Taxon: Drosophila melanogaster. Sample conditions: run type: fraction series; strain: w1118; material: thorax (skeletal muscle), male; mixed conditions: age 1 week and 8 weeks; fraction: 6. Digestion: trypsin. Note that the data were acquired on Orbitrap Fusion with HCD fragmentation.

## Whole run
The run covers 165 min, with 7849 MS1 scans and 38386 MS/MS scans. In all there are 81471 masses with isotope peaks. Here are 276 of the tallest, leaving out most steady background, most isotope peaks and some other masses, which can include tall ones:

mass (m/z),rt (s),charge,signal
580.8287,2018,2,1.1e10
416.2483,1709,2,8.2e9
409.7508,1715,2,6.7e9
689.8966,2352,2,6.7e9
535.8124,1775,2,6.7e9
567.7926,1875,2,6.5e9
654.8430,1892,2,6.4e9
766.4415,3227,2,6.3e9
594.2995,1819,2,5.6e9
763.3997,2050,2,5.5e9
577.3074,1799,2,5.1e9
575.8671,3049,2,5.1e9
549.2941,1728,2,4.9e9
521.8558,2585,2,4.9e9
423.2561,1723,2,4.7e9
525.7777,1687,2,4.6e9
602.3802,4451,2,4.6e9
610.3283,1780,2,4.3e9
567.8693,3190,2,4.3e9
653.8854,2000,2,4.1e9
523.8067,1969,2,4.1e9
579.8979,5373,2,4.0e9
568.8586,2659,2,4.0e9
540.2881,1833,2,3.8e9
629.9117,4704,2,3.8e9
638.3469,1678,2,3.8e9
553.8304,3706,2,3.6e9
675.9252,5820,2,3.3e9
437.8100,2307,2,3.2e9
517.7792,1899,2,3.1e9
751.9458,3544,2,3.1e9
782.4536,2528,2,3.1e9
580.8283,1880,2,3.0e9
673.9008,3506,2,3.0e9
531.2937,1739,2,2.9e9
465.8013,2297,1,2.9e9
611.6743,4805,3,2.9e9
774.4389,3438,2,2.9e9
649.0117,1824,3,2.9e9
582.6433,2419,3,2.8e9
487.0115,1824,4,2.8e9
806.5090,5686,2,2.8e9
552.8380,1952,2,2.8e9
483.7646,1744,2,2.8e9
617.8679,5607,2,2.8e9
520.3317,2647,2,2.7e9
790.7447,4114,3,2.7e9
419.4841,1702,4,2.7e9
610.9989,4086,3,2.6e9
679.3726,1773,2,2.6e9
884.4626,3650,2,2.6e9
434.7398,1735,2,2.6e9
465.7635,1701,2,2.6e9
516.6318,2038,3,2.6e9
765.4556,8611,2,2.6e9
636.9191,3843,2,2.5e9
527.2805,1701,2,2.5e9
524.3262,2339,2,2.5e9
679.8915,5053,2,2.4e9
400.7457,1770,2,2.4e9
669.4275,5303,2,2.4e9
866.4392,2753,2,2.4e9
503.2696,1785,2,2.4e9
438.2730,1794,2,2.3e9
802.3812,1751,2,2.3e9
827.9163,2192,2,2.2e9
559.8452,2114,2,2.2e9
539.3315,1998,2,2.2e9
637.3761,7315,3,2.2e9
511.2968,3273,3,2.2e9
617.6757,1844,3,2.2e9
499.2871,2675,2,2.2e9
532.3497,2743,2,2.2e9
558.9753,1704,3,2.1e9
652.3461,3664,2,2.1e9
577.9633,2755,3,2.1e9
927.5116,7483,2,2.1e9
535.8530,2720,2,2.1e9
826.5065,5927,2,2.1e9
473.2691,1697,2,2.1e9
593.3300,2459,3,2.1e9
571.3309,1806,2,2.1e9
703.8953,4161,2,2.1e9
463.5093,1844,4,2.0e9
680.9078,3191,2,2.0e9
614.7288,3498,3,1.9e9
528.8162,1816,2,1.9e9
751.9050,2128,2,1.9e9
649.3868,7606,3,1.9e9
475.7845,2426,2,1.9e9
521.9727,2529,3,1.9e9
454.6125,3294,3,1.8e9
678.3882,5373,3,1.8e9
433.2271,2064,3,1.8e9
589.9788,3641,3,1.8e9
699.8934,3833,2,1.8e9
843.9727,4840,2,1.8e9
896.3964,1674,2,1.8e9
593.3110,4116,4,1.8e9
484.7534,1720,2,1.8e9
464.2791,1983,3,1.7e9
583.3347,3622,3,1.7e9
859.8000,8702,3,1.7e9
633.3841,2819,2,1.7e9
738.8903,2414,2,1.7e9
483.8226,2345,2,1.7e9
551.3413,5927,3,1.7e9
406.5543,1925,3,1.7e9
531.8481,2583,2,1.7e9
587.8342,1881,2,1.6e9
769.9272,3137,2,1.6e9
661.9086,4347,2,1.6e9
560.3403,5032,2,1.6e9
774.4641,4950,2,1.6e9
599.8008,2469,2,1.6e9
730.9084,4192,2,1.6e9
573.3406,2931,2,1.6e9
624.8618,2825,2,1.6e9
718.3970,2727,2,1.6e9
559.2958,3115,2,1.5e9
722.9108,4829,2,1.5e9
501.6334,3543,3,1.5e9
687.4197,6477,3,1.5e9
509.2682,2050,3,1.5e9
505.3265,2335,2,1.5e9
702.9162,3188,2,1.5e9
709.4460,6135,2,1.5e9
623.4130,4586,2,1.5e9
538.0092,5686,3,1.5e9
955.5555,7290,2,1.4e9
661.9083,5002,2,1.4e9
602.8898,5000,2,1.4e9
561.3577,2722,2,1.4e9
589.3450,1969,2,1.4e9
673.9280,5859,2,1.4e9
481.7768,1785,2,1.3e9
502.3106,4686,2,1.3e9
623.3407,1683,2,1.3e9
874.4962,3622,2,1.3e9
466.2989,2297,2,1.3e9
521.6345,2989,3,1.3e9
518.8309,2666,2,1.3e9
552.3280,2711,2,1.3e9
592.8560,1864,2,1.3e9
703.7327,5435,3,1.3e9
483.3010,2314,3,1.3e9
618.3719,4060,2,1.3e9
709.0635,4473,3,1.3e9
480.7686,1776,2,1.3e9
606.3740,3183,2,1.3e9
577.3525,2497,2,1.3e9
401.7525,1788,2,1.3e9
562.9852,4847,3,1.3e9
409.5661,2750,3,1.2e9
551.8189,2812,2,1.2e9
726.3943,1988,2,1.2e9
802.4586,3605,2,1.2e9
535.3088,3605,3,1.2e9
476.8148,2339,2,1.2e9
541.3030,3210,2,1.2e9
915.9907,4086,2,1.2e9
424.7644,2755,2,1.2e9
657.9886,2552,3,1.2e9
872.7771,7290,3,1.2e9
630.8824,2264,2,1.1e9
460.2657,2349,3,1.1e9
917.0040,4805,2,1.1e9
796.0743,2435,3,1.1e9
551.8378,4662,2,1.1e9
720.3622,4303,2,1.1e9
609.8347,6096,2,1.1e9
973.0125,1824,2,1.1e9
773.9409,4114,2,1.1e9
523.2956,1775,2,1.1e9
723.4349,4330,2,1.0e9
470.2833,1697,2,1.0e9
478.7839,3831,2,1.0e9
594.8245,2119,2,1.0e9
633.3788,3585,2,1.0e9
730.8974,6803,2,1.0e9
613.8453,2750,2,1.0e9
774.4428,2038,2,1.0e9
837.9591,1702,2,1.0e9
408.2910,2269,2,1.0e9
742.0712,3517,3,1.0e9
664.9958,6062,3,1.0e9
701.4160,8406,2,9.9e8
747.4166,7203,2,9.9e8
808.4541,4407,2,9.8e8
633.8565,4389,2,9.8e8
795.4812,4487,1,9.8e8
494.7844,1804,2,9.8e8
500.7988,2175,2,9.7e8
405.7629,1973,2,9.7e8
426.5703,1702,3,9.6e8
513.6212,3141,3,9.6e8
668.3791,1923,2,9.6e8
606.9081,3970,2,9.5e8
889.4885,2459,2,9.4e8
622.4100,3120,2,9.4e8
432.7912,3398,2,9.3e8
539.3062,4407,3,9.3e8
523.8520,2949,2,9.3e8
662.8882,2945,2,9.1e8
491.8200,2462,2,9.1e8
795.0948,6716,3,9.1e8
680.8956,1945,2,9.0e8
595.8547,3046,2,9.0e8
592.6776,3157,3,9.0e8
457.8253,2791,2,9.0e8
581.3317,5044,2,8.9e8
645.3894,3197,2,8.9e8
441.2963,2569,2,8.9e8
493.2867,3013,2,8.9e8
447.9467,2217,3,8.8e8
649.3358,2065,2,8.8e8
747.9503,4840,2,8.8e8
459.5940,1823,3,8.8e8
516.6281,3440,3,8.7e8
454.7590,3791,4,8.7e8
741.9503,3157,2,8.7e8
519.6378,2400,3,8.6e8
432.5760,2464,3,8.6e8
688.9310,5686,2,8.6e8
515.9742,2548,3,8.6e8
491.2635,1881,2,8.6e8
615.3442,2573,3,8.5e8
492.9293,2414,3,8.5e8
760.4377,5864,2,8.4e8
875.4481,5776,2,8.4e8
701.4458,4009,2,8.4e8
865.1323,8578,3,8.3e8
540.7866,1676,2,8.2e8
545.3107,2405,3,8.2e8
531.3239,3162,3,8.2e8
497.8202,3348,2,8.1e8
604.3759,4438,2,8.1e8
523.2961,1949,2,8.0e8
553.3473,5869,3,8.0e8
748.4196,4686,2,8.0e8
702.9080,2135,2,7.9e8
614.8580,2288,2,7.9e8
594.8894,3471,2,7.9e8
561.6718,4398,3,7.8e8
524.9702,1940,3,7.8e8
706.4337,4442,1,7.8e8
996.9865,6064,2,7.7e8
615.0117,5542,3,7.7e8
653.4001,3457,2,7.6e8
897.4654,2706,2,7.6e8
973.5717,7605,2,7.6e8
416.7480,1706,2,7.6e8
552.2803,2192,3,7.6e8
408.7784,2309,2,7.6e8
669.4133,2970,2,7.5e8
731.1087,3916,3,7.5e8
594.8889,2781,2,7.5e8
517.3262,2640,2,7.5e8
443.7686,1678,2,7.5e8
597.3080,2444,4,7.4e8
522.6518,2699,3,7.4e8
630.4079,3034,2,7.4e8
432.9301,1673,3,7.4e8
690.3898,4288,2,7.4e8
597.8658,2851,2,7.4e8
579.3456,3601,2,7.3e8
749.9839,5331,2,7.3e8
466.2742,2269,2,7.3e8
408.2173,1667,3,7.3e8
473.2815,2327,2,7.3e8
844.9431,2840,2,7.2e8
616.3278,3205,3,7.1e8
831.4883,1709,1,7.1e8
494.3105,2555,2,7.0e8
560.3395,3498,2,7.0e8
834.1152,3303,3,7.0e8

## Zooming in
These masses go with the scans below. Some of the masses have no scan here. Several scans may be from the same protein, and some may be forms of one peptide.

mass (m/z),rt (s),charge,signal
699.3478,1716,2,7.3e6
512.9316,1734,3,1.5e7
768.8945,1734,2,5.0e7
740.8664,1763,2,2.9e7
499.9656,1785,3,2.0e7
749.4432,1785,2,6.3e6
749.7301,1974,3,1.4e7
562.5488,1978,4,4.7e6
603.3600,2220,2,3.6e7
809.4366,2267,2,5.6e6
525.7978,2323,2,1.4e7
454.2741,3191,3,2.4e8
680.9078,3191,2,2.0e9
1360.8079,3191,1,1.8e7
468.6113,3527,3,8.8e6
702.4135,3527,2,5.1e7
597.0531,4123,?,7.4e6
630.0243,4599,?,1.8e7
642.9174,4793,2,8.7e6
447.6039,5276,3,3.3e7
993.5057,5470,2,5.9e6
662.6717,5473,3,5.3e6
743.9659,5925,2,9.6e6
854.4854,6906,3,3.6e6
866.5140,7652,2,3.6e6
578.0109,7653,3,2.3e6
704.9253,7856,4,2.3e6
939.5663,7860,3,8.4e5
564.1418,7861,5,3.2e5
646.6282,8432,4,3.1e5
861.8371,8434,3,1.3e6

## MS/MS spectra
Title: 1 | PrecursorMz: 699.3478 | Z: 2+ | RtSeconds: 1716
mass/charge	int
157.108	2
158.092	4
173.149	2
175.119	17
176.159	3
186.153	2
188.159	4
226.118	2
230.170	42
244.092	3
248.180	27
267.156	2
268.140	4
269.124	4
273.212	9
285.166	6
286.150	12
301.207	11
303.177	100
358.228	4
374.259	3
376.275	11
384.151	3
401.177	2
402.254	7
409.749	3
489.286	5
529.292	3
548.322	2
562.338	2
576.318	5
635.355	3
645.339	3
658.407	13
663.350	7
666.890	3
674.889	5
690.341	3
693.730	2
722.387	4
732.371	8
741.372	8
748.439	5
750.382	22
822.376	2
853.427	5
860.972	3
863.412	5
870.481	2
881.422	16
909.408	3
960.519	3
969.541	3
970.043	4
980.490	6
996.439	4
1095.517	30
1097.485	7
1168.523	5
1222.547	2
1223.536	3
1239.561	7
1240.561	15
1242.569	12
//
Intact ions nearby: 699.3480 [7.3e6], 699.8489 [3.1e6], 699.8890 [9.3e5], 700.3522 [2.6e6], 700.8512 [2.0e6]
Identified fragments: y1-H2O (157.108), y1-NH3 (158.092), y1 (175.119), intact tag (230.170), internal DQ (244.092), a1 (273.212), y2-H2O (285.166), y2-NH3 (286.150), b1 (301.207), y2 (303.177), a2 (374.259), y3-NH3 (401.177), b2 (402.254), b3 (489.286), a4 (548.322), b4 (576.318), a5 (635.355), b5-H2O (645.339), b5 (663.350), p-H2O^2+ (690.341), a6 (722.387), b6-H2O (732.371), b6 (750.382), y7 (822.376), a7 (853.427), b7-H2O (863.412), b7 (881.422), y8 (909.408), b8 (980.490), y9 (996.439), b9 (1095.517), y10 (1097.485)
Peptide matches:
- (tmt)-ATSSSSMVDQR: very high

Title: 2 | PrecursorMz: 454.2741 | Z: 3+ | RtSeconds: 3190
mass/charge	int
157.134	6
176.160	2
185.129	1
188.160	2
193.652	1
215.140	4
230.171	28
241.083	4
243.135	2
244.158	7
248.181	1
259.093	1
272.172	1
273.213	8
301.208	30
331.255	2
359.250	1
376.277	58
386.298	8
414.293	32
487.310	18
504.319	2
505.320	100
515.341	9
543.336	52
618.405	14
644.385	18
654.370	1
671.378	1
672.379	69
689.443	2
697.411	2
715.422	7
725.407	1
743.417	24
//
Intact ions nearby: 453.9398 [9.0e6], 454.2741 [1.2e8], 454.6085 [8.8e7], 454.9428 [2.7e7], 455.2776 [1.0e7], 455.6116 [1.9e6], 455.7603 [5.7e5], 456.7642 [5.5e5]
Identified fragments: internal AI-CO (157.134), internal AI (185.129), internal IE-CO (215.140), intact tag (230.171), internal EE-H2O (241.083), internal IE (243.135), y2-H2O^2+ (244.158), internal EE (259.093), a1 (273.213), b1 (301.208), y1-NH3 (359.250), y1 (376.277), a2 (386.298), b2 (414.293), y2-H2O (487.310), y2 (505.320), a3 (515.341), b3 (543.336), y3 (618.405), a4 (644.385), b4-H2O (654.370), b4 (672.379), y4 (689.443), a5 (715.422), b5-H2O (725.407), b5 (743.417)
Peptide matches:
- (tmt)-AIEEAIEK(tmt): very high

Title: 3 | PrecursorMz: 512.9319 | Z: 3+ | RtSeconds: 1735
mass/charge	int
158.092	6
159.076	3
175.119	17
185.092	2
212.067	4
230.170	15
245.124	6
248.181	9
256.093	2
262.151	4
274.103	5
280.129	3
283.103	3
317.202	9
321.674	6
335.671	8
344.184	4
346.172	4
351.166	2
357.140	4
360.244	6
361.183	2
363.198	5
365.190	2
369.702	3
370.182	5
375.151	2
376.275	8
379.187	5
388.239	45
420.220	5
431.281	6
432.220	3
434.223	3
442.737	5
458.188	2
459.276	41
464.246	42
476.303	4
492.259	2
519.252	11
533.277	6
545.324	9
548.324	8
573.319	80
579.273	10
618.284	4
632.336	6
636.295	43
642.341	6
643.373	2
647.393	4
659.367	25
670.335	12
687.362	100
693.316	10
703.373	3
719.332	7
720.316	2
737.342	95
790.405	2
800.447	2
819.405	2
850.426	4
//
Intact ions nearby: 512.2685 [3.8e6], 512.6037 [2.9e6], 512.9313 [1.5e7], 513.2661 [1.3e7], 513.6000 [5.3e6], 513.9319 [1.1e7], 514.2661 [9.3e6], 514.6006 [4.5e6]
Identified fragments: y1-NH3 (158.092), internal TG (159.076), y1 (175.119), intact tag (230.170), y2-NH3 (245.124), internal TGD-H2O (256.093), y2 (262.151), internal TGD (274.103), b1 (317.202), y3-NH3 (346.172), a2 (360.244), y3 (363.198), internal TGDT (375.151), b2 (388.239), a3 (431.281), b3 (459.276), y4 (464.246), a4 (545.324), b4 (573.319), y5 (579.273), y6-H2O (618.284), y6 (636.295), a5 (659.367), b5-NH3 (670.335), b5 (687.362), y7-H2O (719.332), y7-NH3 (720.316), y7 (737.342), b6 (800.447), y8 (850.426)
Peptide matches:
- (tmt)-SAANNITGDTTSR: very high
Probably mixed in: (tmt)-ASTSSSSALSAGER, 3+, precursor 513.93. Ions: y3 (361.183), y4 (432.220), y5 (519.252), y6 (632.336), y7 (703.373), y8 (790.405)

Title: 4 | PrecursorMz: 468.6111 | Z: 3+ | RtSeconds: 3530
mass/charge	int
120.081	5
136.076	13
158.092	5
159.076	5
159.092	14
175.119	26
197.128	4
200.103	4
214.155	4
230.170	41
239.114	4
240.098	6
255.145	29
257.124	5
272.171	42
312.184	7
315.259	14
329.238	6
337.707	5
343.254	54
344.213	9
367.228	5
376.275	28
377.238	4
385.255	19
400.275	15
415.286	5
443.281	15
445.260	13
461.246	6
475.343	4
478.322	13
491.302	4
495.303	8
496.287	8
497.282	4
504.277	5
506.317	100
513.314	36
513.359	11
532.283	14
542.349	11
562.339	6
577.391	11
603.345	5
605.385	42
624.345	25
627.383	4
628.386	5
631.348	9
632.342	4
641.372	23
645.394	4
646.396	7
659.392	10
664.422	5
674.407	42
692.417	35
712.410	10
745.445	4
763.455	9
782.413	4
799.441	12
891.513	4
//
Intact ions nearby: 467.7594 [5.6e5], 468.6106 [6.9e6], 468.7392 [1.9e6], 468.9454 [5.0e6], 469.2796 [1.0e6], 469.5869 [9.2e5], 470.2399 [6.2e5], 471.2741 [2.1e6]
Identified fragments: imm. Y (136.076), y1-NH3 (158.092), internal SA (159.076), y1 (175.119), internal AQ (200.103), intact tag (230.170), y2-NH3 (255.145), internal QQ (257.124), y2 (272.171), a1 (315.259), b1 (343.254), y3 (385.255), a2 (478.322), y4-H2O (495.303), y4-NH3 (496.287), b2 (506.317), y4 (513.314), a3 (577.391), b3 (605.385), y5-NH3 (624.345), y5 (641.372), a4 (664.422), b4-H2O (674.407), b4 (692.417), y6 (712.410), b5-H2O (745.445), b5 (763.455), y7-NH3 (782.413), y7 (799.441), b6 (891.513)
Peptide matches:
- (tmt)-LYVSAQQIPR: very high

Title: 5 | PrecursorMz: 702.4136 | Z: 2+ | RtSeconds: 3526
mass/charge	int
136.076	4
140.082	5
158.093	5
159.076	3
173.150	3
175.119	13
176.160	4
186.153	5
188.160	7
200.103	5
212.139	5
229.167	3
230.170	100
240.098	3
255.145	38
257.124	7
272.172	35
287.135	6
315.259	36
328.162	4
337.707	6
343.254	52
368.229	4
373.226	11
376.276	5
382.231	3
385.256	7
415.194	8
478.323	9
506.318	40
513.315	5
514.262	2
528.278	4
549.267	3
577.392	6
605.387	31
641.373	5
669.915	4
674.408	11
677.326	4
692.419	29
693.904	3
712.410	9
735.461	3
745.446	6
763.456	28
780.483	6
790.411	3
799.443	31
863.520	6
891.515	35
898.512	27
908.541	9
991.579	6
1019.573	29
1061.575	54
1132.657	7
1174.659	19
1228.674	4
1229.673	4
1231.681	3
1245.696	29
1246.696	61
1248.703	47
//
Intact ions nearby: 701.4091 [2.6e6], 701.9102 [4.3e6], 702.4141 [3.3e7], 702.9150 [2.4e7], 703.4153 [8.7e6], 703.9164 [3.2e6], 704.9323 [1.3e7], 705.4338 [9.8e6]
The same neutral mass as scan 4, in a different charge state and at about the same time. Shared peaks include scan 4's b6, y1, y2, y3, y4, y5, y6 and y7.
Identified fragments: imm. Y (136.076), y1-NH3 (158.093), internal SA (159.076), y1 (175.119), internal AQ (200.103), intact tag (230.170), y2-NH3 (255.145), internal QQ (257.124), y2 (272.172), internal SAQ (287.135), a1 (315.259), internal AQQ (328.162), b1 (343.254), y3-NH3 (368.229), y3 (385.256), internal SAQQ (415.194), a2 (478.323), b2 (506.318), y4 (513.315), a3 (577.392), b3 (605.387), y5 (641.373), b4-H2O (674.408), b4 (692.419), p-NH3^2+ (693.904), y6 (712.410), a5 (735.461), b5-H2O (745.446), b5 (763.456), y7 (799.443), a6 (863.520), b6 (891.515), y8 (898.512), a7 (991.579), b7 (1019.573), y9 (1061.575), b8 (1132.657)
Peptide matches:
- (tmt)-LYVSAQQIPR: very high

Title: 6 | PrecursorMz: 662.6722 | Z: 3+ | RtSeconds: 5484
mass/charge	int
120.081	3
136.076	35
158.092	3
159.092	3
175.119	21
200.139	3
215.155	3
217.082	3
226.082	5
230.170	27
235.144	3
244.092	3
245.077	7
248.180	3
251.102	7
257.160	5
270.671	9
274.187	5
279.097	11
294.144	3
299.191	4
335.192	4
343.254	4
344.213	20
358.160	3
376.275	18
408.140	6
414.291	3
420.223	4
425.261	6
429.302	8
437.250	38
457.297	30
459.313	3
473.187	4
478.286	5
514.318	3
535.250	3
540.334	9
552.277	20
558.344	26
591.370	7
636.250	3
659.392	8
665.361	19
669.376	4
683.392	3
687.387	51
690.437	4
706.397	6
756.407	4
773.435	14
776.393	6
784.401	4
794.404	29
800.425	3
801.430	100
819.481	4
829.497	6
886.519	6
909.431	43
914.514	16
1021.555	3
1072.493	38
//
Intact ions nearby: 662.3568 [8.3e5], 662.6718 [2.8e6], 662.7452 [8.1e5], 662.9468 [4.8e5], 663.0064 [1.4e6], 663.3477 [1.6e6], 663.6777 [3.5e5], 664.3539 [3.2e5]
Identified fragments: imm. Y (136.076), y1-NH3 (158.092), y1 (175.119), internal DE-CO (217.082), internal EN-H2O (226.082), intact tag (230.170), internal EN (244.092), internal DE (245.077), internal YD-CO (251.102), y2-NH3 (257.160), y2 (274.187), internal YD (279.097), b1 (344.213), internal DEI (358.160), internal YDE (408.140), y3-NH3 (420.223), a2 (429.302), y3 (437.250), b2 (457.297), internal DEID (473.187), y4-NH3 (535.250), b3-H2O (540.334), y4 (552.277), b3 (558.344), a4 (659.392), y5 (665.361), b4-H2O (669.376), b4 (687.387), a5 (773.435), y6-H2O (776.393), b5-NH3 (784.401), y6 (794.404), b5 (801.430), a6 (886.519), y7 (909.431), b6 (914.514), y8 (1072.493)
Peptide matches:
- (tmt)-NITENIYDEIDYVR: very high

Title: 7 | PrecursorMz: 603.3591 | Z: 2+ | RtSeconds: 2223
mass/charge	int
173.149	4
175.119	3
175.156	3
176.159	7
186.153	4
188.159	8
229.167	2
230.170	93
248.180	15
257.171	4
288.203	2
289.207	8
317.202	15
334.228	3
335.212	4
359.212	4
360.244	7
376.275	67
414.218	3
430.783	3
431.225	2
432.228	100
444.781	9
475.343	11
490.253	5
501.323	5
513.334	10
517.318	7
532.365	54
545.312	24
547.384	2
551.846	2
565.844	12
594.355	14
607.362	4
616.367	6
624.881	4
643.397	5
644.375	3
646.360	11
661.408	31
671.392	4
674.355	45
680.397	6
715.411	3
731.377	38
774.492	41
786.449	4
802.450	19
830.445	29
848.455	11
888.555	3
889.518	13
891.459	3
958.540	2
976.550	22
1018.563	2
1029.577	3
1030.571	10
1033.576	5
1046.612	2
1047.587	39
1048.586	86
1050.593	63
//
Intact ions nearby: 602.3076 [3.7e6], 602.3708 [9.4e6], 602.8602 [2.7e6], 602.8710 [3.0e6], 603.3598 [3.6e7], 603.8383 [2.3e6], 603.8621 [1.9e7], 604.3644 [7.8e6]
Identified fragments: intact tag (230.170), a1 (289.207), b1 (317.202), y1 (376.275), b2-H2O (414.218), b2 (432.228), y2 (475.343), a3 (517.318), y3 (532.365), b3 (545.312), p-H2O^2+ (594.355), y4-H2O (643.397), y4-NH3 (644.375), a4 (646.360), y4 (661.408), b4 (674.355), b5 (731.377), y5 (774.492), a6 (802.450), b6 (830.445), y6 (889.518)
Peptide matches:
- (tmt)-SDIEGVK(tmt): very high

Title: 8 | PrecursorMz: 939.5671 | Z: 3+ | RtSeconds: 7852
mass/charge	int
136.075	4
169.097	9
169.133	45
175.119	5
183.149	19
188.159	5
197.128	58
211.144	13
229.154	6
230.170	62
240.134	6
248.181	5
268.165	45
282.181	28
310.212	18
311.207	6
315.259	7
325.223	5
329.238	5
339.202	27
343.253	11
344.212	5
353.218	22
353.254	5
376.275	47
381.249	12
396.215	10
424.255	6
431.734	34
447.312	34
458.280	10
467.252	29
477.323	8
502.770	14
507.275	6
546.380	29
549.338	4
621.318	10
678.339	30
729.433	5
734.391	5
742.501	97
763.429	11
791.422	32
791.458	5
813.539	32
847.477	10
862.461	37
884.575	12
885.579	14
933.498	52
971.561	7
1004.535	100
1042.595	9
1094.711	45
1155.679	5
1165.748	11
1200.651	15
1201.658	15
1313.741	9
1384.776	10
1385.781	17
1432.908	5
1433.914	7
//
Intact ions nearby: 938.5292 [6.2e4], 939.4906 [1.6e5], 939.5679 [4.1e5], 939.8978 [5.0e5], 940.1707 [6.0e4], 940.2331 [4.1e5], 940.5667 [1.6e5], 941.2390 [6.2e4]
Identified fragments: imm. Y (136.075), internal AP (169.097), internal PV-CO (169.133), internal PL-CO (183.149), internal PV (197.128), internal PL (211.144), intact tag (230.170), internal AAP (240.134), internal APV (268.165), internal IAP (282.181), internal PVI (310.212), internal AAPV (339.202), b1 (344.212), internal AAPL (353.218), y1 (376.275), internal APVI (381.249), y2 (447.312), b2 (507.275), y3 (546.380), internal PVAAPL (549.338), b3 (621.318), b4 (678.339), y5 (742.501), a5 (763.429), b5 (791.422), y6 (813.539), b6 (862.461), y7 (884.575), y7 M+1 (885.579), b7 (933.498), b8 (1004.535), y9 (1094.711), y10 (1165.748), b10 (1200.651), b10 M+1 (1201.658), b11 (1313.741), b12 (1384.776), y13 (1432.908), y13 M+1 (1433.914)
Peptide matches:
- (tmt)-NYNGIAAAPVIAPVAAPLAAPVVAK(tmt): very high

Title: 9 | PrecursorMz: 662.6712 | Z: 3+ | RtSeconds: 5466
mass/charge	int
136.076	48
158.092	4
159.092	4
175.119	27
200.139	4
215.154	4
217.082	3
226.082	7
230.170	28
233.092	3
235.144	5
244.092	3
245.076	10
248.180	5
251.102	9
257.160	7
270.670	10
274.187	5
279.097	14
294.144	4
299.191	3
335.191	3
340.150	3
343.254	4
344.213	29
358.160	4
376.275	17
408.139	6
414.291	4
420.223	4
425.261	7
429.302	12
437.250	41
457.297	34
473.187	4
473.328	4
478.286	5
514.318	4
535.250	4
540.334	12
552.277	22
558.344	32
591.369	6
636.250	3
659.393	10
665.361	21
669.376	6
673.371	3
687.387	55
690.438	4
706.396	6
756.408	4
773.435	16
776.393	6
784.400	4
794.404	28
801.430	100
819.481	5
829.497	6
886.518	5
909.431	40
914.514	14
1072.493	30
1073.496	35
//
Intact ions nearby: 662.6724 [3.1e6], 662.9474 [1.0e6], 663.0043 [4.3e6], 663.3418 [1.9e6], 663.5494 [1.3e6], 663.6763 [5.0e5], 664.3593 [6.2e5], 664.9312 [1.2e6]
The same precursor as scan 6 and at about the same time. Shared peaks include scan 6's y1, y2, y3, y4, y5, y6, y7 and y8.
Identified fragments: imm. Y (136.076), y1-NH3 (158.092), y1 (175.119), internal DE-CO (217.082), internal EN-H2O (226.082), intact tag (230.170), internal EN (244.092), internal DE (245.076), internal YD-CO (251.102), y2-NH3 (257.160), y2 (274.187), internal YD (279.097), internal DEI-H2O (340.150), b1 (344.213), internal DEI (358.160), internal YDE (408.139), y3-NH3 (420.223), a2 (429.302), y3 (437.250), b2 (457.297), internal DEID (473.187), y4-NH3 (535.250), b3-H2O (540.334), y4 (552.277), b3 (558.344), a4 (659.393), y5 (665.361), b4-H2O (669.376), b4 (687.387), a5 (773.435), y6-H2O (776.393), b5-NH3 (784.400), y6 (794.404), b5 (801.430), a6 (886.518), y7 (909.431), b6 (914.514), y8 (1072.493), y8 M+1 (1073.496)
Peptide matches:
- (tmt)-NITENIYDEIDYVR: very high

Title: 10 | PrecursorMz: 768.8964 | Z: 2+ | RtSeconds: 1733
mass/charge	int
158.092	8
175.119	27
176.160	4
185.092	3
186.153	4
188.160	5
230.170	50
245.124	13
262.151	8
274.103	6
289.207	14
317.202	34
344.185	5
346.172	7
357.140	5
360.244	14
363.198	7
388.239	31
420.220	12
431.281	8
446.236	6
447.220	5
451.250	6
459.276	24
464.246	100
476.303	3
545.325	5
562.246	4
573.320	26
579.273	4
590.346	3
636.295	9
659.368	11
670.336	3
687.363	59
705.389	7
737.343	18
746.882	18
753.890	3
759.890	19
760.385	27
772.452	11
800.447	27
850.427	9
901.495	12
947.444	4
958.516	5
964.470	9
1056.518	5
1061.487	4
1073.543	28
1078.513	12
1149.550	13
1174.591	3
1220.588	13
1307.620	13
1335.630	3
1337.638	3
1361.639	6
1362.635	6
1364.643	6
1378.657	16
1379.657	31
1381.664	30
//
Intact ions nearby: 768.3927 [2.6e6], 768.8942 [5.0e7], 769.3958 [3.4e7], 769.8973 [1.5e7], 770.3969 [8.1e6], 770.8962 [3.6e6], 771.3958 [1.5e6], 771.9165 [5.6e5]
The same neutral mass as scan 3, at another charge and at about the same time. Shared peaks include scan 3's y1, y2, y3, y4, y5, y6, y7 and y8.
Identified fragments: y1-NH3 (158.092), y1 (175.119), intact tag (230.170), y2-NH3 (245.124), y2 (262.151), internal TGD (274.103), a1 (289.207), b1 (317.202), y3-NH3 (346.172), a2 (360.244), y3 (363.198), b2 (388.239), a3 (431.281), y4-H2O (446.236), y4-NH3 (447.220), b3 (459.276), y4 (464.246), a4 (545.325), y5-NH3 (562.246), b4 (573.320), y5 (579.273), y6 (636.295), a5 (659.368), b5-NH3 (670.336), b5 (687.363), y7 (737.343), p-H2O^2+ (759.890), p-NH3^2+ (760.385), a6 (772.452), b6 (800.447), y8 (850.427), b7 (901.495), y9-NH3 (947.444), b8 (958.516), y9 (964.470), b9-NH3 (1056.518), y10-NH3 (1061.487), b9 (1073.543), y10 (1078.513), y11 (1149.550), b10 (1174.591), y12 (1220.588)
Peptide matches:
- (tmt)-SAANNITGDTTSR: very high

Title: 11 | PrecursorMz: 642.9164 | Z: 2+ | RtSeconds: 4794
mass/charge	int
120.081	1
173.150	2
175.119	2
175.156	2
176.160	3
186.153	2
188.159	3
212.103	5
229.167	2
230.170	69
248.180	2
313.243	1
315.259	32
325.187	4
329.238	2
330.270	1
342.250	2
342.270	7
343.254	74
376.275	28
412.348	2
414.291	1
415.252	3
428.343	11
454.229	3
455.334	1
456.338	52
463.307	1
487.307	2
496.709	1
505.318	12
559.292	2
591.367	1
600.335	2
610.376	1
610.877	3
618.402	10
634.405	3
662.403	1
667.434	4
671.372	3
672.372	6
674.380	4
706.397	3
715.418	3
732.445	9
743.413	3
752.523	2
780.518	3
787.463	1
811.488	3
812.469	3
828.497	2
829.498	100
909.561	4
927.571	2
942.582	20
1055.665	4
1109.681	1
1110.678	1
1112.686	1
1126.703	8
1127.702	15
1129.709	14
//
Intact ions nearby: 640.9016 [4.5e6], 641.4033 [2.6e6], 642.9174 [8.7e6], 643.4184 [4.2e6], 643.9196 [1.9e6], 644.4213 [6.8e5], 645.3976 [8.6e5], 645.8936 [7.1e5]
Identified fragments: internal PN (212.103), intact tag (230.170), a1 (315.259), internal IPN (325.187), b1 (343.254), y1 (376.275), y5^2+ (415.252), a2 (428.343), internal PNLE (454.229), b2 (456.338), y2-H2O (487.307), y2 (505.318), y3 (618.402), p-NH3^2+ (634.405), b4 (667.434), y4-NH3 (715.418), y4 (732.445), a5 (752.523), b5 (780.518), y5-H2O (811.488), y5-NH3 (812.469), y5 (829.498), b6 (909.561), y6 (942.582)
Peptide matches:
- (tmt)-IIPNLEK(tmt): very high

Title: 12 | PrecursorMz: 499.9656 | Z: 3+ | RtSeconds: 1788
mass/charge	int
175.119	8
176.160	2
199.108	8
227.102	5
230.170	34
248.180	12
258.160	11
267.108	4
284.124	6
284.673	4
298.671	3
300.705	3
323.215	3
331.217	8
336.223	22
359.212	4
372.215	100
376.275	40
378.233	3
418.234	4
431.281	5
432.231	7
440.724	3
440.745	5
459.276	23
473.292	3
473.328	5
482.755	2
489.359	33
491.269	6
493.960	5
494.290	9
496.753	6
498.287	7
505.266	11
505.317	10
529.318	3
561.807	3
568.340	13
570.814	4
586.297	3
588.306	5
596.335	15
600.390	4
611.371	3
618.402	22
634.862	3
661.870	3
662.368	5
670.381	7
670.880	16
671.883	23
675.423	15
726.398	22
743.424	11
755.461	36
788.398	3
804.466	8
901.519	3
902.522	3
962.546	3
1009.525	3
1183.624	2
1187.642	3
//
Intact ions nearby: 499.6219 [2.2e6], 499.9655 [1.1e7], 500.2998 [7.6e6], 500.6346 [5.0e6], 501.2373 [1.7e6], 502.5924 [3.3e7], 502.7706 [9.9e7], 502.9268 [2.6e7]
Identified fragments: intact tag (230.170), b2^2+ (258.160), internal HE (267.108), a1 (331.217), b1 (359.212), b4^2+ (372.215), y1 (376.275), y4^2+ (378.233), b5-NH3^2+ (432.231), b5^2+ (440.745), y2 (489.359), p-H2O^3+ (493.960), p-NH3^3+ (494.290), b6-NH3^2+ (496.753), b2-NH3 (498.287), b6^2+ (505.266), b7^2+ (561.807), y3-H2O (600.390), b3-NH3 (611.371), y3 (618.402), b4-NH3 (726.398), b4 (743.424), y4 (755.461), b6 (1009.525)
Peptide matches:
- (tmt)-ERLDHEIK(tmt): very high

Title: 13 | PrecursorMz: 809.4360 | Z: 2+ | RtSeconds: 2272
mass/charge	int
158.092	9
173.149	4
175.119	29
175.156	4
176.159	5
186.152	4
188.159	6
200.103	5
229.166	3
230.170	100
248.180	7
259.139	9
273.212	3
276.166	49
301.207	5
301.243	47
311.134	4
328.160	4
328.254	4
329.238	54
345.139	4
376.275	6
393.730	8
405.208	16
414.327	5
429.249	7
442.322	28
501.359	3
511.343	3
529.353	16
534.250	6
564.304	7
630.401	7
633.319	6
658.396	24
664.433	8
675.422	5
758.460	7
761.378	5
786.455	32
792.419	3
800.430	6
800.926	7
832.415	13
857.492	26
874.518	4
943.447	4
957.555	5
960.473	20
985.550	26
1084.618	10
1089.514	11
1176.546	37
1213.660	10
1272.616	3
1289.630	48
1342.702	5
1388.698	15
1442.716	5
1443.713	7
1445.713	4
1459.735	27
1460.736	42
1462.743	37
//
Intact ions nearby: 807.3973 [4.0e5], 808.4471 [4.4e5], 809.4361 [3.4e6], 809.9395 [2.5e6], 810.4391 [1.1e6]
Identified fragments: y1-NH3 (158.092), y1 (175.119), internal QA (200.103), intact tag (230.170), y2-NH3 (259.139), y2 (276.166), a1 (301.243), internal QAQ (328.160), b1 (329.238), internal SEQ (345.139), y3 (405.208), a2 (414.327), b2 (442.322), a3 (501.359), b3-H2O (511.343), b3 (529.353), y4 (534.250), a4 (630.401), y5 (633.319), b4 (658.396), a5 (758.460), y6 (761.378), b5 (786.455), p-H2O^2+ (800.430), p-NH3^2+ (800.926), y7 (832.415), b6 (857.492), y8-NH3 (943.447), a7 (957.555), y8 (960.473), b7 (985.550), b8 (1084.618), y9 (1089.514), y10 (1176.546), b9 (1213.660), y11 (1289.630), b10 (1342.702)
Peptide matches:
- (tmt)-VLSEQAQVEETR: very high

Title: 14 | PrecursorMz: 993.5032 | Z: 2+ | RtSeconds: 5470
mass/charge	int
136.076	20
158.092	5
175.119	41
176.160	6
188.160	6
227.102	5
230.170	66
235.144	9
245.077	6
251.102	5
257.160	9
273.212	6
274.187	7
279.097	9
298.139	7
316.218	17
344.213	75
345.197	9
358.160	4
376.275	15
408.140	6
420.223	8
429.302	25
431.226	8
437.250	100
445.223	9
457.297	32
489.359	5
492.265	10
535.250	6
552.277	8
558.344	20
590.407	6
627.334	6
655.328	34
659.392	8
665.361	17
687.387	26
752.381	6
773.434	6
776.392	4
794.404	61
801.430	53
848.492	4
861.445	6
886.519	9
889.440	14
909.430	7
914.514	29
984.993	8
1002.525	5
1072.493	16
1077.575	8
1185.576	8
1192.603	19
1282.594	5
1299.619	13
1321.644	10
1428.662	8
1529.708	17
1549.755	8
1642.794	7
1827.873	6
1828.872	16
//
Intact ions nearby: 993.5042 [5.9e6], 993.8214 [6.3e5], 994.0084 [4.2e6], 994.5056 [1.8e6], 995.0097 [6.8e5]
The same neutral mass as scan 9, at another charge and at about the same time. The peaks in common include that scan's y1, y2, y3, y4, y5, y6, y7 and y8.
Identified fragments: imm. Y (136.076), y1-NH3 (158.092), y1 (175.119), intact tag (230.170), internal DE (245.077), internal YD-CO (251.102), y2-NH3 (257.160), y2 (274.187), internal YD (279.097), a1 (316.218), b1 (344.213), internal DEI (358.160), internal YDE (408.140), y3-NH3 (420.223), a2 (429.302), y3 (437.250), b2 (457.297), y4-NH3 (535.250), y4 (552.277), b3 (558.344), a4 (659.392), y5 (665.361), b4 (687.387), a5 (773.434), y6-H2O (776.392), y6 (794.404), b5 (801.430), a6 (886.519), y7 (909.430), b6 (914.514), p-NH3^2+ (984.993), y8 (1072.493), b7 (1077.575), y9 (1185.576), b8 (1192.603), y10-NH3 (1282.594), y10 (1299.619), b9 (1321.644), y11 (1428.662), y12 (1529.708), b11 (1549.755), y13 (1642.794)
Peptide matches:
- (tmt)-NITENIYDEIDYVR: very high
Probably mixed in: (tmt)-DFYPHLPEAPVEM(ox)DEDEETIK(tmt), 3+, precursor 993.49. Ions: y1 (376.275), y2 (489.359), b2 (492.265), y3 (590.407), b3 (655.328), b4 (752.381), y5 (848.492), b5 (889.440), b6 (1002.525)

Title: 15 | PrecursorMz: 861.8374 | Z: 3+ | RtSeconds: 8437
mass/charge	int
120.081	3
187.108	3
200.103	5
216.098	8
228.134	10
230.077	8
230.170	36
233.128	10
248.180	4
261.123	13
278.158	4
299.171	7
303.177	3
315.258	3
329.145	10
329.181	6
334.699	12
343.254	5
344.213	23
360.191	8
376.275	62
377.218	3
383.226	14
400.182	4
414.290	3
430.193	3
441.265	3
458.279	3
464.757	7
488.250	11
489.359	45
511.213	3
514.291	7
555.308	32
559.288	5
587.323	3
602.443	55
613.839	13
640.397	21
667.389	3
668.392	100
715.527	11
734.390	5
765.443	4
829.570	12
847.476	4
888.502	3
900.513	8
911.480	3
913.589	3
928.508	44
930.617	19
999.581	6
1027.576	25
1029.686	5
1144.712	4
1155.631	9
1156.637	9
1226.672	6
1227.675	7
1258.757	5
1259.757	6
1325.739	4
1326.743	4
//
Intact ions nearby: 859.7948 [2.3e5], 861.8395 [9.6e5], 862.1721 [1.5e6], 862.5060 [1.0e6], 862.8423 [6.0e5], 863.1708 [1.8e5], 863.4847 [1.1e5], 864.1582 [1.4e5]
Identified fragments: internal QA (200.103), internal TN (216.098), internal NL (228.134), internal ND (230.077), intact tag (230.170), internal PY-CO (233.128), internal PY (261.123), internal VQA (299.171), internal VND (329.145), internal TNI (329.181), b1 (344.213), internal PYV (360.191), y1 (376.275), internal AVND (400.182), internal NDVT (430.193), b2 (441.265), internal NLPY (488.250), y2 (489.359), b3 (555.308), internal PYVQA (559.288), y3 (602.443), a4 (640.397), b4 (668.392), y4 (715.527), b5 (765.443), y5 (829.570), a6 (900.513), b6-NH3 (911.480), y6-NH3 (913.589), b6 (928.508), y6 (930.617), a7 (999.581), b7 (1027.576), y7 (1029.686), y8 (1144.712), b8 (1155.631), b8 M+1 (1156.637), b9 (1226.672), b9 M+1 (1227.675), y9 (1258.757), y9 M+1 (1259.757), b10 (1325.739), b10 M+1 (1326.743)
Peptide matches:
- (tmt)-NPNLPYVQAVNDVTNILIK(tmt): very high

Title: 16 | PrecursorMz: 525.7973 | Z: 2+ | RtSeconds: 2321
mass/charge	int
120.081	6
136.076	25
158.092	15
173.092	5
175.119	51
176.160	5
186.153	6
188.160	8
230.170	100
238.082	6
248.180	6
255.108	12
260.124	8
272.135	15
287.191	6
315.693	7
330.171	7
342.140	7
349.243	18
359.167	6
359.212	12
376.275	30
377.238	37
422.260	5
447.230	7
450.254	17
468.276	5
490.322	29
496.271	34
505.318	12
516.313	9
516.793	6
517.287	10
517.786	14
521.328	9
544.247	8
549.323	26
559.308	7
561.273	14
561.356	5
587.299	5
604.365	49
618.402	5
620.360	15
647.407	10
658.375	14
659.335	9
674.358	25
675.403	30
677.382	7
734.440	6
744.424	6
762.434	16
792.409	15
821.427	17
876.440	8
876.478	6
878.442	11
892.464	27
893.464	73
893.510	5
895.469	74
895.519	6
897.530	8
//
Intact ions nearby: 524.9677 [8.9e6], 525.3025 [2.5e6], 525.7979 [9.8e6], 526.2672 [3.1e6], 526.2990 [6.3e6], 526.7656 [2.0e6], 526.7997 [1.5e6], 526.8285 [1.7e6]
Identified fragments: imm. F (120.081), y1-NH3 (158.092), y1 (175.119), intact tag (230.170), y2-NH3 (272.135), a1 (349.243), y3-NH3 (359.167), b1 (377.238), y4 (447.230), b2 (490.322), p-H2O^2+ (516.793), p-NH3^2+ (517.287), y5-NH3 (544.247), y5 (561.273), b3 (604.365), a4 (647.407), b4-NH3 (658.375), y6 (674.358), b4 (675.403), a5 (734.440), b5-H2O (744.424), b5 (762.434), b6 (876.478)
Peptide matches:
- (tmt)-FLNASNR: very high

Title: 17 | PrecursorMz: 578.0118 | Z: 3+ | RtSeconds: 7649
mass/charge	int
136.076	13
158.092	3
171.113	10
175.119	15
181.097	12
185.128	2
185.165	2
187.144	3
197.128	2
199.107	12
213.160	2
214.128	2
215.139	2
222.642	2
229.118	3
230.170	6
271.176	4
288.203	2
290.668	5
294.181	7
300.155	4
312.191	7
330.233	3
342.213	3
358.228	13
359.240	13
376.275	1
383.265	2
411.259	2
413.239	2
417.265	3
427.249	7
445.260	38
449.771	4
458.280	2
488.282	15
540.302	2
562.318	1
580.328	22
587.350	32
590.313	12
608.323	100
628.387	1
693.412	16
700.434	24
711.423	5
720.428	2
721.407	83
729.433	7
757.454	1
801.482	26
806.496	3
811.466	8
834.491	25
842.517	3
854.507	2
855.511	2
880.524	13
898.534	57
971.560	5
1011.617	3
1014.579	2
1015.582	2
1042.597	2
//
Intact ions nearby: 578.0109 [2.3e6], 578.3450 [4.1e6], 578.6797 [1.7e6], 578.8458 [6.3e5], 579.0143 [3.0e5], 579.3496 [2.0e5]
Identified fragments: imm. Y (136.076), y1-NH3 (158.092), internal PT-CO (171.113), y1 (175.119), internal PT-H2O (181.097), internal AL (185.128), internal IV-CO (185.165), internal TI-CO (187.144), internal TI-H2O (197.128), internal PT (199.107), internal IV (213.160), internal TI (215.139), internal VE (229.118), intact tag (230.170), y2-NH3 (271.176), y2 (288.203), y5^2+ (294.181), internal VEA (300.155), internal LPT (312.191), a1 (330.233), y3-NH3 (342.213), b1 (358.228), y3 (359.240), internal PTIV (411.259), internal IVEA (413.239), a2 (417.265), b2-H2O (427.249), b2 (445.260), y8^2+ (449.771), y4 (488.282), internal PTIVE (540.302), a3 (580.328), y5 (587.350), b3-H2O (590.313), b3 (608.323), a4 (693.412), y6 (700.434), b4 (721.407), y7 (801.482), a5 (806.496), b5 (834.491), y8-H2O (880.524), y8 (898.534), y9 (1011.617), b7-H2O (1014.579), b7-H2O M+1 (1015.582)
Peptide matches:
- (tmt)-QSYILPTIVEALR: very high

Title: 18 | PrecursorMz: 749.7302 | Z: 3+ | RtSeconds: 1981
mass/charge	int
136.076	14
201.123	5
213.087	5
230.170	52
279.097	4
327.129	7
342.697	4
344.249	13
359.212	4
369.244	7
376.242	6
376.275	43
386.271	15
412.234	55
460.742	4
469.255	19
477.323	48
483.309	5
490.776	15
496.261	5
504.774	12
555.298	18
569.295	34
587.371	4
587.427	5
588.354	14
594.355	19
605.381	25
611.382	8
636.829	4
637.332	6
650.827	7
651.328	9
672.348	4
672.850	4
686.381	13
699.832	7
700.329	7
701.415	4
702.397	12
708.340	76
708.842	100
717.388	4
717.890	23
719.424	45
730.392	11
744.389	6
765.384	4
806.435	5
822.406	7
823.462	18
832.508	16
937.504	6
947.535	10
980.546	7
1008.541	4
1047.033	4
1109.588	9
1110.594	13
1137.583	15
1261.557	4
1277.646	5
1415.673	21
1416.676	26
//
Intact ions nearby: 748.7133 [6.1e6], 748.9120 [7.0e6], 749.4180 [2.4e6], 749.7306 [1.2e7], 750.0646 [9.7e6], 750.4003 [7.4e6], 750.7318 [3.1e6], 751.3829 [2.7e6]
Identified fragments: imm. Y (136.076), internal PD (213.087), intact tag (230.170), internal YD (279.097), internal PDN (327.129), y1 (376.275), b1 (386.271), b5^2+ (412.234), b6-NH3^2+ (460.742), b6^2+ (469.255), y2 (477.323), b7-NH3^2+ (496.261), b7^2+ (504.774), b8^2+ (569.295), y3-H2O (587.371), y3-NH3 (588.354), b3-NH3 (594.355), y3 (605.381), b3 (611.382), b9^2+ (650.827), b9^2+ M+1 (651.328), b10-NH3^2+ (699.832), b10-NH3^2+ M+1 (700.329), y4-H2O (701.415), y4-NH3 (702.397), b10^2+ (708.340), b10^2+ M+1 (708.842), y4 (719.424), b5-NH3 (806.435), b5 (823.462), y5 (832.508), b6 (937.504), y6 (947.535), a7 (980.546), b7 (1008.541), a8 (1109.588), y7 (1110.594), b8 (1137.583), b10 (1415.673), b10 M+1 (1416.676)
Peptide matches:
- (tmt)-RPQPDNAEYDINQTK(tmt): very high

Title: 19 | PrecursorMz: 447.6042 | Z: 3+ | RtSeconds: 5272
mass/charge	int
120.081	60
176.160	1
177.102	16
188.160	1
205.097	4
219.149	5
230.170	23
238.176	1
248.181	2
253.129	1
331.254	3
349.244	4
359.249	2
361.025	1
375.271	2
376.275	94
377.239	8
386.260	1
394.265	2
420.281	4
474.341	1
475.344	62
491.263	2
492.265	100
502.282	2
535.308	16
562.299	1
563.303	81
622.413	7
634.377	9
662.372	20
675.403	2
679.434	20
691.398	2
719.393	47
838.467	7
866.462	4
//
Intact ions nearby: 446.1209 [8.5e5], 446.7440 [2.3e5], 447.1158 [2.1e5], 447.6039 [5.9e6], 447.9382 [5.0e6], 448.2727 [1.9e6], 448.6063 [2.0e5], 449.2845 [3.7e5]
Identified fragments: imm. F (120.081), intact tag (230.170), y2^2+ (238.176), y1-NH3 (359.249), y1 (376.275), y2 (475.344), y3 (622.413), a4 (691.398), b4 (719.393), a5 (838.467), b5 (866.462)
Peptide matches:
- (tmt)-NVFEFVK(tmt): very low

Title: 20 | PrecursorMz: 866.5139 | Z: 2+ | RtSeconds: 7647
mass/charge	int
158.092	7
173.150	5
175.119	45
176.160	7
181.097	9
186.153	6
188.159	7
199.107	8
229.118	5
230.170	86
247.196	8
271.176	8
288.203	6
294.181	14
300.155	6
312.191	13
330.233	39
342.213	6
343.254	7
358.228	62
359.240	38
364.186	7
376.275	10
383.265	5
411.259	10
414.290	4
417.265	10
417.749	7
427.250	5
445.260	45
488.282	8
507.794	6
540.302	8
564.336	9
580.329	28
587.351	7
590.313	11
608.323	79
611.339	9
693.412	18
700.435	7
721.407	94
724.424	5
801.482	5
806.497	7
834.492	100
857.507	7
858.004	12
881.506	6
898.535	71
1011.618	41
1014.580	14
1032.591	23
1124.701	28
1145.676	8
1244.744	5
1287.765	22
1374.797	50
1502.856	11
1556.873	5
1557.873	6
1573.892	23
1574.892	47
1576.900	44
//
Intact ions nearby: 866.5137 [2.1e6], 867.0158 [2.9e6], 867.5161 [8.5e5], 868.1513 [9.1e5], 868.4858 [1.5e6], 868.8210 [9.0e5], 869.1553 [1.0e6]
The same neutral mass as scan 17, at another charge and at about the same time. Recurring here: that scan's y2, y3, y4, y5, y6, y7, y8 and y9.
Identified fragments: y1-NH3 (158.092), y1 (175.119), internal PT-H2O (181.097), internal PT (199.107), internal VE (229.118), intact tag (230.170), y2-NH3 (271.176), y2 (288.203), internal LPT-H2O (294.181), internal VEA (300.155), internal LPT (312.191), a1 (330.233), y3-NH3 (342.213), b1 (358.228), y3 (359.240), internal SYI (364.186), internal PTIV (411.259), a2 (417.265), b2-H2O (427.250), b2 (445.260), y4 (488.282), internal PTIVE (540.302), a3 (580.329), y5 (587.351), b3-H2O (590.313), b3 (608.323), internal PTIVEA (611.339), a4 (693.412), y6 (700.435), b4 (721.407), y7 (801.482), a5 (806.497), b5 (834.492), p-H2O^2+ (857.507), p-NH3^2+ (858.004), y8-NH3 (881.506), y8 (898.535), y9 (1011.618), b7-H2O (1014.580), b7 (1032.591), y10 (1124.701), b8 (1145.676), b9 (1244.744), y11 (1287.765), y12 (1374.797)
Peptide matches:
- (tmt)-QSYILPTIVEALR: very high

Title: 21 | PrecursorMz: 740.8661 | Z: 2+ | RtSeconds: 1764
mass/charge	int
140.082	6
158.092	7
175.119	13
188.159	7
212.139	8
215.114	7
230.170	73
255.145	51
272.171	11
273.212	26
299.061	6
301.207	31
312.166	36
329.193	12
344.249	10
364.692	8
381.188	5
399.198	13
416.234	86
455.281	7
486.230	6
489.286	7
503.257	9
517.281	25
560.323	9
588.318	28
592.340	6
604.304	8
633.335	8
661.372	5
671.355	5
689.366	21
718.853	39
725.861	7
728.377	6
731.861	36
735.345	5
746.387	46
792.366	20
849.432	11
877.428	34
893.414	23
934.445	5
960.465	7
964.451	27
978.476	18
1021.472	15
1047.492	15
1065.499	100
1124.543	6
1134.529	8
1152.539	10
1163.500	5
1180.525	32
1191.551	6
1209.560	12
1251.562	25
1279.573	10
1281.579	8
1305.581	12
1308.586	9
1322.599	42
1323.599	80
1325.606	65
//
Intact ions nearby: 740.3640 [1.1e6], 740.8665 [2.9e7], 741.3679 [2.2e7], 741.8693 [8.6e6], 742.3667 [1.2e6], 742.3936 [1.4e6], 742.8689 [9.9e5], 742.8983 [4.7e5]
Identified fragments: y1-NH3 (158.092), y1 (175.119), intact tag (230.170), y2-NH3 (255.145), y2 (272.171), a1 (273.212), b1 (301.207), y3-NH3 (312.166), y3 (329.193), y4-NH3 (399.198), b2 (416.234), y5-NH3 (486.230), a3 (489.286), y5 (503.257), b3 (517.281), a4 (560.323), b4 (588.318), y6 (604.304), a5 (661.372), b5-H2O (671.355), b5 (689.366), b6-H2O (728.377), p-H2O^2+ (731.861), y7 (735.345), b6 (746.387), y8 (792.366), a7 (849.432), b7 (877.428), y9 (893.414), b8-H2O (960.465), y10 (964.451), b8 (978.476), b9-H2O (1047.492), b9 (1065.499), a10 (1124.543), b10-H2O (1134.529), b10 (1152.539), y12-NH3 (1163.500), y12 (1180.525), b11-H2O (1191.551), b11 (1209.560)
Peptide matches:
- (tmt)-ADTATGMTSSGPR: very high

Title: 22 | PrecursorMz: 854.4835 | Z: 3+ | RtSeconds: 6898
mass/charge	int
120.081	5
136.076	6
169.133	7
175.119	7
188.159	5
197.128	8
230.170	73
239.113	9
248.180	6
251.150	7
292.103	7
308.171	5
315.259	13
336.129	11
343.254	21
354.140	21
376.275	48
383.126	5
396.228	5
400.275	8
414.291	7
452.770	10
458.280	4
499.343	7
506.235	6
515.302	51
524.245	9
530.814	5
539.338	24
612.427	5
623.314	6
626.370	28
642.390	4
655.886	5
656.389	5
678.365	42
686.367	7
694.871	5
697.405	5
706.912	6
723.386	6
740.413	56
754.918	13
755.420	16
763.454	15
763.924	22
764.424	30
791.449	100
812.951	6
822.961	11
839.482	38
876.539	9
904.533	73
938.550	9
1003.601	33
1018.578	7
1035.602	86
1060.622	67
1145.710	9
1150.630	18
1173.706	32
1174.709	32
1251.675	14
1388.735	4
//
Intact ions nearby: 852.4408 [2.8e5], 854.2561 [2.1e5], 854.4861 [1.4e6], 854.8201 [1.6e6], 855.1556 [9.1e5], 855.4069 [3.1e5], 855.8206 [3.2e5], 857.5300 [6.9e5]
Identified fragments: imm. Y (136.076), internal PV-CO (169.133), internal PV (197.128), intact tag (230.170), internal HT (239.113), internal LH (251.150), internal GLH (308.171), a1 (315.259), internal HTD-H2O (336.129), b1 (343.254), internal HTD (354.140), y1 (376.275), b2 (400.275), b3 (515.302), y2 (539.338), y3 (626.370), b10^2+ (655.886), b10^2+ M+1 (656.389), b4 (678.365), y10^2+ (694.871), b11-H2O^2+ (697.405), y4-NH3 (723.386), y4 (740.413), b12-H2O^2+ (754.918), b12-H2O^2+ M+1 (755.420), a5 (763.454), b12^2+ (763.924), b12^2+ M+1 (764.424), b5 (791.449), y5 (839.482), a6 (876.539), b6 (904.533), y6 (938.550), b7 (1003.601), y7-NH3 (1018.578), y7 (1035.602), b8 (1060.622), a9 (1145.710), y8 (1150.630), b9 (1173.706), b9 M+1 (1174.709), y9 (1251.675), y10 (1388.735)
Peptide matches:
- (tmt)-LGDYLIVGLHTDPVVNSYK(tmt): very high

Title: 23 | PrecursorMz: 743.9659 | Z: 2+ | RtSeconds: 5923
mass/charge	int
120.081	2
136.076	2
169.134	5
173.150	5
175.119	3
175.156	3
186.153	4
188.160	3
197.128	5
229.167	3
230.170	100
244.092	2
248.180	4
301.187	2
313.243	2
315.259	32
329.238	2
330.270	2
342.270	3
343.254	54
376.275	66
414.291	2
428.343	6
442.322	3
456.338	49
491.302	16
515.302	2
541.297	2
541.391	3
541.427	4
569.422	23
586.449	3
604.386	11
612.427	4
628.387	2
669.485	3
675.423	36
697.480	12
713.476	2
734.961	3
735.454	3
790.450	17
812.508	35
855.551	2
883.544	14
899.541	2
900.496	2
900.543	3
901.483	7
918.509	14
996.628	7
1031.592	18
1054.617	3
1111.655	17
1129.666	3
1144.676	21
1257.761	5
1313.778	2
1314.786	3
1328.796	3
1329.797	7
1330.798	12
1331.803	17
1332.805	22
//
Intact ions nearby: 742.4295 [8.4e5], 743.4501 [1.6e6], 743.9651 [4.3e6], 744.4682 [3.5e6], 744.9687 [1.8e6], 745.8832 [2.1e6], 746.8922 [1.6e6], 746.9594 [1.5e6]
Identified fragments: intact tag (230.170), a1 (315.259), b1 (343.254), y1 (376.275), b2 (442.322), y2 (491.302), y3 (604.386), b4 (628.387), y4 (675.423), p-H2O^2+ (734.961), p-NH3^2+ (735.454), b6 (812.508), a7 (855.551), b7 (883.544), b8 (996.628), b9 (1111.655), y9 (1144.676)
Peptide matches:
- (tmt)-IVADLAALDK(tmt): high

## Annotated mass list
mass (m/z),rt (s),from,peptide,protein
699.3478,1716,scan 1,(tmt)-ATSSSSMVDQR,Sdb
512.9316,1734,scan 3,(tmt)-SAANNITGDTTSR,Sdb
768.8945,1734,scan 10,(tmt)-SAANNITGDTTSR,Sdb
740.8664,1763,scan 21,(tmt)-ADTATGMTSSGPR,Sdb
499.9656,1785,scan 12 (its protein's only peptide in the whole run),(tmt)-ERLDHEIK(tmt),blp (rests on one peptide)
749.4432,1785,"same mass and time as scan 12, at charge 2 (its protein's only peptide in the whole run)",(tmt)-ERLDHEIK(tmt),blp (rests on one peptide)
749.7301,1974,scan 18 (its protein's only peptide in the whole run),(tmt)-RPQPDNAEYDINQTK(tmt),slf (rests on one peptide)
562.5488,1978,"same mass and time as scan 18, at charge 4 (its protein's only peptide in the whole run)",(tmt)-RPQPDNAEYDINQTK(tmt),slf (rests on one peptide)
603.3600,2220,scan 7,(tmt)-SDIEGVK(tmt),tnc
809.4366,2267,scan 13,(tmt)-VLSEQAQVEETR,Nup154
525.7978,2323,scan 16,(tmt)-FLNASNR,Nup154
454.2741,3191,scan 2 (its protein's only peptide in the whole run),(tmt)-AIEEAIEK(tmt),Gs1 (rests on one peptide)
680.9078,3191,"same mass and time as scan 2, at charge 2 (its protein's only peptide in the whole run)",(tmt)-AIEEAIEK(tmt),Gs1 (rests on one peptide)
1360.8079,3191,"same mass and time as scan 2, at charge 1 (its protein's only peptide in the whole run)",(tmt)-AIEEAIEK(tmt),Gs1 (rests on one peptide)
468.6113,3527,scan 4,(tmt)-LYVSAQQIPR,tnc
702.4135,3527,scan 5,(tmt)-LYVSAQQIPR,tnc
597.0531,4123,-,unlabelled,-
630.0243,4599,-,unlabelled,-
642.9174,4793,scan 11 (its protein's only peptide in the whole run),(tmt)-IIPNLEK(tmt),mtTFB2 (rests on one peptide)
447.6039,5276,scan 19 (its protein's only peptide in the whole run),(tmt)-NVFEFVK(tmt) (only a guess),"Mgat1, if the peptide is right (rests on one peptide)"
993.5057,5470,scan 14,(tmt)-NITENIYDEIDYVR,Sdb
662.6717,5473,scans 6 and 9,(tmt)-NITENIYDEIDYVR,Sdb
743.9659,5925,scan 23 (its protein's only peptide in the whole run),(tmt)-IVADLAALDK(tmt),LD09503p (Q95RV6) (rests on one peptide)
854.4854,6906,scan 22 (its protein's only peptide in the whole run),(tmt)-LGDYLIVGLHTDPVVNSYK(tmt),Pect (rests on one peptide)
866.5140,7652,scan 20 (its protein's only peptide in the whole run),(tmt)-QSYILPTIVEALR,EMC1 (rests on one peptide)
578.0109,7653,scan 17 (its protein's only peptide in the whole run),(tmt)-QSYILPTIVEALR,EMC1 (rests on one peptide)
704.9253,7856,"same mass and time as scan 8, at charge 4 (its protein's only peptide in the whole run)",(tmt)-NYNGIAAAPVIAPVAAPLAAPVVAK(tmt),825-Oak (rests on one peptide)
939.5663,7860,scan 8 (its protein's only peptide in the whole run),(tmt)-NYNGIAAAPVIAPVAAPLAAPVVAK(tmt),825-Oak (rests on one peptide)
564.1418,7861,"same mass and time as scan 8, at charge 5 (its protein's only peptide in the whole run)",(tmt)-NYNGIAAAPVIAPVAAPLAAPVVAK(tmt),825-Oak (rests on one peptide)
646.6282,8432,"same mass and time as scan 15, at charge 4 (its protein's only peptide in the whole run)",(tmt)-NPNLPYVQAVNDVTNILIK(tmt),Cyp4d2 (rests on one peptide)
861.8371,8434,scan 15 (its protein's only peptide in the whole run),(tmt)-NPNLPYVQAVNDVTNILIK(tmt),Cyp4d2 (rests on one peptide)

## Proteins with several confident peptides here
- Scans 1, 3, 6, 9, 10, 14 and 21: 4 peptides of SAXO downstream of blistered (Sdb, A1Z9M5). These scans cover residues 217-229, 335-345, 576-589 and 3714-3726 of its 4012 residues.
- Scans 4, 5 and 7: 2 peptides of Tenectin isoform 1 (tnc, D0UGE6). These scans cover residues 787-793 and 2671-2680 of its 2819 residues.
- Scans 13 and 16: 2 peptides of Nuclear pore complex protein Nup154 (Nup154, Q9V463). These scans cover residues 579-585 and 747-758 of its 1365 residues.